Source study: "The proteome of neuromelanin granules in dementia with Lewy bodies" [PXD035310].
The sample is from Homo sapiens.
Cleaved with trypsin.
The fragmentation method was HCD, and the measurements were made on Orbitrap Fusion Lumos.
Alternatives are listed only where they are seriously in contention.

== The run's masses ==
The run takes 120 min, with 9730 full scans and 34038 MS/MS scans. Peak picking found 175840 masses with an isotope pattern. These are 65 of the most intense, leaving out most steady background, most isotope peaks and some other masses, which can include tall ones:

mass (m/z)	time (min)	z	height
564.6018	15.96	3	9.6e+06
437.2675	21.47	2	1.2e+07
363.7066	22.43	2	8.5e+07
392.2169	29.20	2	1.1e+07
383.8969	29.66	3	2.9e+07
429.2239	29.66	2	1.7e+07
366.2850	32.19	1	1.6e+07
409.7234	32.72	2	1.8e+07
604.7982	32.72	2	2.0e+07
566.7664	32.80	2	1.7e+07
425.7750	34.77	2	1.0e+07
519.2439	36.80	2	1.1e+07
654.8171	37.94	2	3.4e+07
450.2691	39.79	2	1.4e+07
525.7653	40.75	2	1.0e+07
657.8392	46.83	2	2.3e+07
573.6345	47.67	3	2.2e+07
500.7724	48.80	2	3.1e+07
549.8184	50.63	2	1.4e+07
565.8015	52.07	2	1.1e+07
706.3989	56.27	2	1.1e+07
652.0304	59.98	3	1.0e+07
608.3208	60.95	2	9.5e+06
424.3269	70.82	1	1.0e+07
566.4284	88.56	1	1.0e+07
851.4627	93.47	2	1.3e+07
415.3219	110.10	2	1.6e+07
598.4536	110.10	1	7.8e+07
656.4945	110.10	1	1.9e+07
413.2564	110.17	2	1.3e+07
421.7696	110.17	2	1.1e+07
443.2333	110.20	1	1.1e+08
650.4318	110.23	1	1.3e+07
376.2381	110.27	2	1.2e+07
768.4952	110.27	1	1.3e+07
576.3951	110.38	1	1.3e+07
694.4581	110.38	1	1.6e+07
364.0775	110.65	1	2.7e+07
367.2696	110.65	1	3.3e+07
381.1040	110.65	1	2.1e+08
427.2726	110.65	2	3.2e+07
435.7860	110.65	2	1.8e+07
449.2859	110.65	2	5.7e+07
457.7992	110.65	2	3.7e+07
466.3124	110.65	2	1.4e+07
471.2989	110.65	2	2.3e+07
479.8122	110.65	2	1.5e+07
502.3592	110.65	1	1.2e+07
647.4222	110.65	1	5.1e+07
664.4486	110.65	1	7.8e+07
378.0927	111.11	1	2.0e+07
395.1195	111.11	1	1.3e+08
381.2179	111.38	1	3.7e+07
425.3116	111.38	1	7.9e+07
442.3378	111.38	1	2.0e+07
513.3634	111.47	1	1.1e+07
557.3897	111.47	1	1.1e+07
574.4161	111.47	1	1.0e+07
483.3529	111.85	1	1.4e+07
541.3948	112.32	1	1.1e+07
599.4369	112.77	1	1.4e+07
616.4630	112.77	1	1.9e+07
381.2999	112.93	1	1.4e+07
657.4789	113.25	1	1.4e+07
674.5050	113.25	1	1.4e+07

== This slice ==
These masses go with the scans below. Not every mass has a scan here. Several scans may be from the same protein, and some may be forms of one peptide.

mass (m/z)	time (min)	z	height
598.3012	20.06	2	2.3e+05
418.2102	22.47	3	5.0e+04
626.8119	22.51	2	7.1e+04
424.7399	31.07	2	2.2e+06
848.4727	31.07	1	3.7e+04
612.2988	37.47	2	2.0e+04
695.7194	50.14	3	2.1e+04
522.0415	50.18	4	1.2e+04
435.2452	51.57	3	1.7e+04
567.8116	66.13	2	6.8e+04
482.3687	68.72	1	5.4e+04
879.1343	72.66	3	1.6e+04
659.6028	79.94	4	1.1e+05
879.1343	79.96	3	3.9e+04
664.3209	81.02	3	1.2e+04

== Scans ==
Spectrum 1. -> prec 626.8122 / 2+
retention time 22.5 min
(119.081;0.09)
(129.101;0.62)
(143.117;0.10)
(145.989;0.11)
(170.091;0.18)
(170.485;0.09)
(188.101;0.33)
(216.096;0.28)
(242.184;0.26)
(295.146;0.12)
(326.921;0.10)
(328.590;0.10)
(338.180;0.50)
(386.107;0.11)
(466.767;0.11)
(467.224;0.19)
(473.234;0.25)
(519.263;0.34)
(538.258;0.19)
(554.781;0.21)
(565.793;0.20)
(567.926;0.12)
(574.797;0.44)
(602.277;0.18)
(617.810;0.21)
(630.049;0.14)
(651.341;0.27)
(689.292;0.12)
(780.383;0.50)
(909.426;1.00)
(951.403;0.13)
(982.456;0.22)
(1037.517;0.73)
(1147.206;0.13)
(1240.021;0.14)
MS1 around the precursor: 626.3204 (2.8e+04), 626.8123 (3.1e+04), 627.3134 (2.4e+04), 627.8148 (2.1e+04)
Assignment: (+57.02)-SAKEEIAEYR - probable
Source protein: Neurofilament medium polypeptide (NEFM, P07197)
Peak labels:
ion	m/z
a2	188.101
b2	216.096
y2	338.180
y3	467.224
b4	473.234
y8++	519.263
y4	538.258
y9++	554.781
b5	602.277
y5	651.341
y6	780.383
y7	909.426
y8	1037.517

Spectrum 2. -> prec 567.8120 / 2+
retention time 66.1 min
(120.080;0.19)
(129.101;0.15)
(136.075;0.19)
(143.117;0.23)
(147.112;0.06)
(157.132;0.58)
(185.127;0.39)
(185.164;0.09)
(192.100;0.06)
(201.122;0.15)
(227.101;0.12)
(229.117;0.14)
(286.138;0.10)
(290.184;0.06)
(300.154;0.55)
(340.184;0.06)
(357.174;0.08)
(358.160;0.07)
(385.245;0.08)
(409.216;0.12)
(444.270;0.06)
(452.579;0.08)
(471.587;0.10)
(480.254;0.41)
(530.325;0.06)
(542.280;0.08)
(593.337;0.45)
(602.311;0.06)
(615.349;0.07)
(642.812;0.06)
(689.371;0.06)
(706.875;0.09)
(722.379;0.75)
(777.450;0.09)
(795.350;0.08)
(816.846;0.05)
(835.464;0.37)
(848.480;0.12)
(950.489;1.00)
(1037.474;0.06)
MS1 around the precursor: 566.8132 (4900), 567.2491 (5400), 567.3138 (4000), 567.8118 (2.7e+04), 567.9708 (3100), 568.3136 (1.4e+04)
Assignment: ALDIEIAAYR - confident
Source protein: Neurofilament medium polypeptide (NEFM, P07197) (or a close relative)
Peak labels:
ion	m/z
immonium Y	136.075
a2	157.132
b2	185.127
int. LD-CO	201.122
int. LD	229.117
b3	300.154
int. DIE	358.160
y3	409.216
y4	480.254
b5	542.280
y5	593.337
y6	722.379
y7	835.464
y8	950.489

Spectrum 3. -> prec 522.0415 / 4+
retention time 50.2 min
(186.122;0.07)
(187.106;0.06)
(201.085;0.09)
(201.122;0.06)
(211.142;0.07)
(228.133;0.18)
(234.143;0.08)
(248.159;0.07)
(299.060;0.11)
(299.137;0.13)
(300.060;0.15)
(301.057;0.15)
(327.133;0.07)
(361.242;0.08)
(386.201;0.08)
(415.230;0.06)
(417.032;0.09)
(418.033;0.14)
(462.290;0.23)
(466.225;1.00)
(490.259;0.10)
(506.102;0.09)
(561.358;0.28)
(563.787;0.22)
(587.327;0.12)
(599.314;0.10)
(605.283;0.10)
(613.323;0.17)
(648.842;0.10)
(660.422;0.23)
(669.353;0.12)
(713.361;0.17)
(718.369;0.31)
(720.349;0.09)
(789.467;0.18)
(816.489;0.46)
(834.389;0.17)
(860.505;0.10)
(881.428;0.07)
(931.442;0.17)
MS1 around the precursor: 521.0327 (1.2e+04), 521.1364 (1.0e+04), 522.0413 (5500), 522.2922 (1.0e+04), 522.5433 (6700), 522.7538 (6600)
Assignment: (+57.02)-KAESPVKEEAVAEVVTITK - likely; K(+57.02)AESPVKEEAVAEVVTITK - unlikely
Positional isomers that this scan does not fully resolve.
Source protein: Neurofilament medium polypeptide (NEFM, P07197)
Peak labels for the leading candidate:
ion	m/z
b1	186.122
y2	248.159
y3	361.242
b3	386.201
y4	462.290
y5	561.358
b10++	563.787
b11++	613.323
b12++	648.842
y6	660.422
b6	669.353
b13++	713.361
y7	789.467
y8	860.505

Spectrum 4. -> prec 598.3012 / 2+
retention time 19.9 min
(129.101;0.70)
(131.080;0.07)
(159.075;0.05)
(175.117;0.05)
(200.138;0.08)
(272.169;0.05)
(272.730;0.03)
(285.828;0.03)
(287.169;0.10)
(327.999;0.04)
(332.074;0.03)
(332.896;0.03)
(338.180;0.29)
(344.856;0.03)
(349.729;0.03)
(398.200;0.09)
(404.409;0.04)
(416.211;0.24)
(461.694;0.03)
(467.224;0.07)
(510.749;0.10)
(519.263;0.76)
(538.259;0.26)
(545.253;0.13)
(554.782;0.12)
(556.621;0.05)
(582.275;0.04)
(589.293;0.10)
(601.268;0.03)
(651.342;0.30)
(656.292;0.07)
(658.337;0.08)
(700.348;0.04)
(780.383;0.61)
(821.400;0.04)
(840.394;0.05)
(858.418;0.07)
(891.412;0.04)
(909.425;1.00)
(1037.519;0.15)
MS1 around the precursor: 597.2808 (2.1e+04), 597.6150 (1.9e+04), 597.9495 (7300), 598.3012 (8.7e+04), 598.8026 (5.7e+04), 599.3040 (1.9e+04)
Relative to scan 1, this peptide measures about 57.02 Da lighter. The peaks in common include that scan's y3, y4, y5, y6, y7, y8, y8++ and y9++. Moved by the same mass: that scan's b2 to 159.075, b4 to 416.211, b5 to 545.253.
Assignment: SAKEEIAEYR - confident
Source protein: Neurofilament medium polypeptide (NEFM, P07197)
Peak labels:
ion	m/z
a2	131.080
b2	159.075
y1	175.117
int. AK	200.138
b3	287.169
y2	338.180
b4-H2O	398.200
b4	416.211
y3	467.224
y8-NH3++	510.749
y8++	519.263
y4	538.259
b5	545.253
y9++	554.782
precursor-H2O++	589.293
y5	651.342
b6	658.337
y6	780.383
b8	858.418
y7-H2O	891.412
y7	909.425
y8	1037.519

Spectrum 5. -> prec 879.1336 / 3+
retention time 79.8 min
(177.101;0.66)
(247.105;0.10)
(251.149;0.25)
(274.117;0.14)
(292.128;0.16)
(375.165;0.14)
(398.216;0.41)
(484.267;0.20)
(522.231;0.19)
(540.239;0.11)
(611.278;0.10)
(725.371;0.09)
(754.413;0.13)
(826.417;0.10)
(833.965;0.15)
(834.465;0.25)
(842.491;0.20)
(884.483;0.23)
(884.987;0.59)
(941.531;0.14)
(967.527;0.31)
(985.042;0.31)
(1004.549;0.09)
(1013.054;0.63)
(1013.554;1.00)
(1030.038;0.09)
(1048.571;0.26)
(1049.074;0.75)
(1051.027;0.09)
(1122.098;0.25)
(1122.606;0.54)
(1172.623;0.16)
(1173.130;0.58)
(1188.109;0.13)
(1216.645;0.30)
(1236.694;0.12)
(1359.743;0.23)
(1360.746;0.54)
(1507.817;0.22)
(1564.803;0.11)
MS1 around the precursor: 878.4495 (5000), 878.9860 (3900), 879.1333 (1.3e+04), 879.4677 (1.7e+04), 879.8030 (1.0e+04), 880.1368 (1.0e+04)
Assignment: (+57.02)-FSTFAGSITGPLYTHRPPITISSK - unlikely
Source protein: Neurofilament medium polypeptide (NEFM, P07197), if the peptide is right
Peak labels:
ion	m/z
a1	177.101
b2-H2O	274.117
b2	292.128
b3-H2O	375.165
b4-H2O	522.231
b4	540.239
b5	611.278
y15++	833.965
y15++ iso1	834.465
y8	842.491
y16++	884.483
y19-NH3++	1004.549
y19++	1013.054
y19++ iso1	1013.554
y20++	1048.571
b19++	1051.027
y21++	1122.098
y21++ iso1	1122.606
y22++	1172.623
y11	1236.694

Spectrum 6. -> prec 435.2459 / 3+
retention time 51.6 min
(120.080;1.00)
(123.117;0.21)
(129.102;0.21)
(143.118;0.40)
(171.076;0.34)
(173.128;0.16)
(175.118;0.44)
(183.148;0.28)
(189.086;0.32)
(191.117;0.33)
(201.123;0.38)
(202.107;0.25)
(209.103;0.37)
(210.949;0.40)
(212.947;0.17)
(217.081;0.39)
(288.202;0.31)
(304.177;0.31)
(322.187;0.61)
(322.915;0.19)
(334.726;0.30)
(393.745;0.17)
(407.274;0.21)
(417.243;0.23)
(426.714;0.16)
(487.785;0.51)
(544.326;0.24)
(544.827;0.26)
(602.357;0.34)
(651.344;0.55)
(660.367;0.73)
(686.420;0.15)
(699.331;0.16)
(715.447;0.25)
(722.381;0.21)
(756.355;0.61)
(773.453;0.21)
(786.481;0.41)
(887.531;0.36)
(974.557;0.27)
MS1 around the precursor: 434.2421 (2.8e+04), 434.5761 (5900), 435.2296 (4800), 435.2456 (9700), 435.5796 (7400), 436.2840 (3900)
Assignment: TDISTALK(+57.02)EIR - likely
Source protein: Neurofilament medium polypeptide (NEFM, P07197), if the peptide is right
Peak labels:
ion	m/z
y1	175.118
a2	189.086
b2	217.081
y2	288.202
y6++	393.745
y3	417.243
y8++	487.785
y9++	544.326
y9++ iso1	544.827
y4	602.357
y5	715.447
y6	786.481
y7	887.531
y8	974.557

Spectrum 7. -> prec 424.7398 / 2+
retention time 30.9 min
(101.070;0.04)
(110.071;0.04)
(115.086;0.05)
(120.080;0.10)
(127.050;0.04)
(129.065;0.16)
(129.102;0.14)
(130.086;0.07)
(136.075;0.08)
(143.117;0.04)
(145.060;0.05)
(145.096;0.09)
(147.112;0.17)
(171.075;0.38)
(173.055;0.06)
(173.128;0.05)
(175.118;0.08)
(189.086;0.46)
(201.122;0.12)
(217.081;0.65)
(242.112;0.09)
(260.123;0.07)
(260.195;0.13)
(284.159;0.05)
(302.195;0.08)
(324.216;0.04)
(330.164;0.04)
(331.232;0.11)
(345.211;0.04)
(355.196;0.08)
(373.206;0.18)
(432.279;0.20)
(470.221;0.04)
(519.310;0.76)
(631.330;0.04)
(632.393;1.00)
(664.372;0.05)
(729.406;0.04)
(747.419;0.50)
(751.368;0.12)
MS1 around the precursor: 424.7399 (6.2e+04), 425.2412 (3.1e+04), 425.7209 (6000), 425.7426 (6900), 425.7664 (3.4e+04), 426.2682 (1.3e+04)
Assignment: TDISTALK - confident
Source protein: Neurofilament medium polypeptide (NEFM, P07197)
Peak labels:
ion	m/z
y1-H2O	129.102
y1-NH3	130.086
y1	147.112
int. IS-CO	173.128
a2	189.086
int. IS	201.122
b2	217.081
int. STA-H2O	242.112
int. STA	260.123
y2	260.195
b3	330.164
y3	331.232
int. ISTA	373.206
y4	432.279
y5	519.310
y6	632.393
y7-H2O	729.406
y7	747.419

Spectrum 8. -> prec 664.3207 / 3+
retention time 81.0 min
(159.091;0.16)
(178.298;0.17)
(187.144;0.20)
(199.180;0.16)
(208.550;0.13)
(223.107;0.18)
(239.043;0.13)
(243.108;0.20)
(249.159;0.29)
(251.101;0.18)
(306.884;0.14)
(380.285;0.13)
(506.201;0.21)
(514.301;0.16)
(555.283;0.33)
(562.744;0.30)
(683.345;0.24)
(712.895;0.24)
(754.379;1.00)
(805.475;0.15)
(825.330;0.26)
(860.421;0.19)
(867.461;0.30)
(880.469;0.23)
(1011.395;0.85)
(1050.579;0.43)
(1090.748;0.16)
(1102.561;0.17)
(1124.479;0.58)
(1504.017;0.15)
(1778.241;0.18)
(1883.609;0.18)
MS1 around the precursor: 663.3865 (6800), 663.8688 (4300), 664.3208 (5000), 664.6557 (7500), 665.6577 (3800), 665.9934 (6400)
Assignment: SNHEEEVADLLAQIQASH - probable
Source protein: Neurofilament medium polypeptide (NEFM, P07197)
Peak labels:
ion	m/z
y2	243.108
b9++	506.201
y5	555.283
b10++	562.744
y6	683.345
y7	754.379
b7	825.330
y8	867.461
b9	1011.395
b10	1124.479

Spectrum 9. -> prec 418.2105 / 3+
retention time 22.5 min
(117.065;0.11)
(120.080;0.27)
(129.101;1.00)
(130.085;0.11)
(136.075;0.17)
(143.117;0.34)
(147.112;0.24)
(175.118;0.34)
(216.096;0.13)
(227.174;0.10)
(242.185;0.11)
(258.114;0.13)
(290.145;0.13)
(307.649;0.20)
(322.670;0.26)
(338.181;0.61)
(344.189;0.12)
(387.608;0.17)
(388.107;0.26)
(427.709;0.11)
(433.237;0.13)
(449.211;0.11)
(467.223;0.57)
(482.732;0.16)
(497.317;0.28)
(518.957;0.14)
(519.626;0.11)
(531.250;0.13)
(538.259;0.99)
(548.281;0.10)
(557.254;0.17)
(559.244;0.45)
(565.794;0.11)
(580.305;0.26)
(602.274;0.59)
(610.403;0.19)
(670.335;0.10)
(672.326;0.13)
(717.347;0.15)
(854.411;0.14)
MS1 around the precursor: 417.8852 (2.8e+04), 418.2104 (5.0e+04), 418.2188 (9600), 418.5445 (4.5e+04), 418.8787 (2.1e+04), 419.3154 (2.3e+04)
Same neutral mass as scan 1, in a different charge state and at about the same time. The peaks in common include scan 1's b2, b5, y2, y3 and y4.
Assignment: (+57.02)-SAKEEIAEYR - possible
Source protein: Neurofilament medium polypeptide (NEFM, P07197), if the peptide is right
Peak labels:
ion	m/z
a1	117.065
immonium Y	136.075
y1	175.118
b2	216.096
y2	338.181
b3	344.189
y3-H2O	449.211
y3	467.223
y4	538.259
b5	602.274

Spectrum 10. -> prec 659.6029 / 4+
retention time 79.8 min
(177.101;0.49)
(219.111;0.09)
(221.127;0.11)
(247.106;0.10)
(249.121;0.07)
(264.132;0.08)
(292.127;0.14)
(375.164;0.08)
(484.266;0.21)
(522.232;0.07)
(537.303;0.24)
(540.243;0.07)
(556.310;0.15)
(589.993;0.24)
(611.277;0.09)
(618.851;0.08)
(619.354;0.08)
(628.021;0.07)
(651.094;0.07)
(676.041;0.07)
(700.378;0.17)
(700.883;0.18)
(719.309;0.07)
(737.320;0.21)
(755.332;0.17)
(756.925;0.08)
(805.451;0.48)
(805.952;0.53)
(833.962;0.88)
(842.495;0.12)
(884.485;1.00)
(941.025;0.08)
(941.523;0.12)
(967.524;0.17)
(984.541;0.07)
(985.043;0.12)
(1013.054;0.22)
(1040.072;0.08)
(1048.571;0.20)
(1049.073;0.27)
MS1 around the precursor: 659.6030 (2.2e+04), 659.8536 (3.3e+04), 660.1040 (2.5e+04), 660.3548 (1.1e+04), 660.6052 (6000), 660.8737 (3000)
Assignment: (+57.02)-FSTFAGSITGPLYTHRPPITISSK - likely
Source protein: Neurofilament medium polypeptide (NEFM, P07197), if the peptide is right
Peak labels:
ion	m/z
a1	177.101
int. FA	219.111
int. TF-CO	221.127
int. TF	249.121
a2	264.132
b2	292.127
b3-H2O	375.164
b4-H2O	522.232
y14+++	537.303
b4	540.243
y15+++	556.310
y16+++	589.993
b5	611.277
y11++	618.851
y11++ iso1	619.354
y12++	700.378
y12++ iso1	700.883
b7-H2O	737.320
b7	755.332
y13++	756.925
y14++	805.451
y14++ iso1	805.952
y15++	833.962
y8	842.495
y16++	884.485
y17++	941.025
y17++ iso1	941.523
y18++	984.541
y18++ iso1	985.043
y19++	1013.054
y20++	1048.571
y20++ iso1	1049.073

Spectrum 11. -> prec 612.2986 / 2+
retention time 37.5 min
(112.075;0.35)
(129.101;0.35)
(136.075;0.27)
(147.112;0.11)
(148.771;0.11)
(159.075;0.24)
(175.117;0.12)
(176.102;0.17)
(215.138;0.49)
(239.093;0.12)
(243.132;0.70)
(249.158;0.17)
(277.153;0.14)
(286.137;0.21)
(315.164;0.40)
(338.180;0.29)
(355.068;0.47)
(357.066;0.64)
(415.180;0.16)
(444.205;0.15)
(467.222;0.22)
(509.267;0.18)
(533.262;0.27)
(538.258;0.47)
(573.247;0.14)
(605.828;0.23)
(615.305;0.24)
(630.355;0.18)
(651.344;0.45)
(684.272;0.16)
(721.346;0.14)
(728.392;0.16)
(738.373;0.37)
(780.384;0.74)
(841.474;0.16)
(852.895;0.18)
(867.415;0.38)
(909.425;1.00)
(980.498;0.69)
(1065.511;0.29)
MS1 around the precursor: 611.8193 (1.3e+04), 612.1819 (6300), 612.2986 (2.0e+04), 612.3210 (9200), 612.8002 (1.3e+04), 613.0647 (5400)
Compared with scan 4, the neutral mass is about 27.99 Da heavier. Recurring here: that scan's b2, y1, y2, y3, y4, y5, y6 and y7. Shifted by that mass, divided by the ion's charge: scan 4's b3 to 315.164, b4 to 444.205, b5 to 573.247, y8 to 1065.511, y8++ to 533.262.
Assignment: SAK(+27.99)EEIAEYR - probable
Source protein: Neurofilament medium polypeptide (NEFM, P07197)
Peak labels:
ion	m/z
immonium Y	136.075
b2	159.075
y1	175.117
int. EI-CO	215.138
int. EI	243.132
int. K(+27.99)E	286.137
b3	315.164
y2	338.180
int. K(+27.99)EE	415.180
b4	444.205
y3	467.222
y8++	533.262
y4	538.258
b5	573.247
y5	651.344
y6	780.384
y7	909.425
y8	1065.511

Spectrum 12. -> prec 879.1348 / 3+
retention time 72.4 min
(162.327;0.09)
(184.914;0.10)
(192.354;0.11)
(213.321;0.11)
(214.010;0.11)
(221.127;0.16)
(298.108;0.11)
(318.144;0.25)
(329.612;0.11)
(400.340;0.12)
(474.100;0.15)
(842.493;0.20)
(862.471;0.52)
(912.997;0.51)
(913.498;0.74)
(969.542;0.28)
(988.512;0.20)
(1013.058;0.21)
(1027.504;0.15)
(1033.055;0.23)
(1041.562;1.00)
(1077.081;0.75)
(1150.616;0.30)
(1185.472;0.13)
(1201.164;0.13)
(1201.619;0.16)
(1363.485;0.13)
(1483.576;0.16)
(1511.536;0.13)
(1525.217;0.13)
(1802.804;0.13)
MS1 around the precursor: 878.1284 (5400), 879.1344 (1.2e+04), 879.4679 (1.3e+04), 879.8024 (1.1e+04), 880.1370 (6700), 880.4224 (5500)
Assignment: FSTFAGSITGPLYTH(+57.02)RPPITISSK - unlikely
Source protein: Neurofilament medium polypeptide (NEFM, P07197), if the peptide is right
Peak labels:
ion	m/z
b3-H2O	318.144
y8	842.493
y15++	862.471
y16++	912.997
y16++ iso1	913.498
y17++	969.542
y18++	1013.058
y19-NH3++	1033.055
y19++	1041.562
y20++	1077.081
y21++	1150.616
b22++	1201.619

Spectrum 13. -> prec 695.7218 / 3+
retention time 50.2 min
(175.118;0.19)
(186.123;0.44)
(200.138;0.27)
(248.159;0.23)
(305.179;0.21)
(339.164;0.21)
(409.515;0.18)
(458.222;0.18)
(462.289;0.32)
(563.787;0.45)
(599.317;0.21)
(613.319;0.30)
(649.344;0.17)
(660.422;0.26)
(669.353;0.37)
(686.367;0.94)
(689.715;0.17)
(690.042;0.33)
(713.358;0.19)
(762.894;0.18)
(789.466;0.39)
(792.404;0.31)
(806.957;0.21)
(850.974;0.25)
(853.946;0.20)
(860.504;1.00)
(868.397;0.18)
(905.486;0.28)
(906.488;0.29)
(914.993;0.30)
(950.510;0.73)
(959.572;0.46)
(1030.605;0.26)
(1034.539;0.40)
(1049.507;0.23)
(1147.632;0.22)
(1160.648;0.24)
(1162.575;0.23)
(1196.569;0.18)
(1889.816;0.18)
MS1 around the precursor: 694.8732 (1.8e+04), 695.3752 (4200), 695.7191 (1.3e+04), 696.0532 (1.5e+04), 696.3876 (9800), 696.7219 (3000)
Assignment: (+57.02)-KAESPVKEEAVAEVVTITK - likely; K(+57.02)AESPVKEEAVAEVVTITK - unlikely
Positional isomers that this scan does not fully resolve.
Source protein: Neurofilament medium polypeptide (NEFM, P07197)
Peak labels for the leading candidate:
ion	m/z
b1	186.123
y2	248.159
int. KEEA	458.222
y4	462.289
b10++	563.787
b11++	613.319
y6	660.422
b6	669.353
precursor-H2O+++	689.715
precursor-NH3+++	690.042
b13++	713.358
b14++	762.894
y7	789.466
y15++	806.957
b16-H2O++	853.946
y8	860.504
y17-NH3++	906.488
y17++	914.993
y18++	950.510
y9	959.572
y10	1030.605

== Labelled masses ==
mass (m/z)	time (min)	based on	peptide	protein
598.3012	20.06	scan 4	SAKEEIAEYR	NEFM
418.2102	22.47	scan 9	(+57.02)-SAKEEIAEYR (uncertain)	NEFM, if the peptide is right
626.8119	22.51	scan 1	(+57.02)-SAKEEIAEYR	NEFM
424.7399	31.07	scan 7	TDISTALK	NEFM
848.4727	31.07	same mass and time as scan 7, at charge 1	TDISTALK	NEFM
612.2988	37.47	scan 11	SAK(+27.99)EEIAEYR	NEFM
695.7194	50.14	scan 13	(+57.02)-KAESPVKEEAVAEVVTITK (site uncertain)	NEFM
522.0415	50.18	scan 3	(+57.02)-KAESPVKEEAVAEVVTITK (site uncertain)	NEFM
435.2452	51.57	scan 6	TDISTALK(+57.02)EIR (uncertain)	NEFM, if the peptide is right
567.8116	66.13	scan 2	ALDIEIAAYR	NEFM (or a close relative)
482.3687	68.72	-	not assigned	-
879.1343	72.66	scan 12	FSTFAGSITGPLYTH(+57.02)RPPITISSK (only a guess)	NEFM, if the peptide is right
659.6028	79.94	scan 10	(+57.02)-FSTFAGSITGPLYTHRPPITISSK (uncertain)	NEFM, if the peptide is right
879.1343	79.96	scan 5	(+57.02)-FSTFAGSITGPLYTHRPPITISSK (only a guess)	NEFM, if the peptide is right
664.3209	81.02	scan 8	SNHEEEVADLLAQIQASH	NEFM

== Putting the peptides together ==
- Scans 1, 2, 3, 4, 7, 8, 11 and 13: 5 peptides of Neurofilament medium polypeptide (NEFM, P07197). These scans cover residues 236-253, 264-271, 312-321, 393-402 and 733-751 of its 916 residues. 1 of the peptides could also come from a close relative. Scans 5, 6, 9, 10 and 12 may belong here too.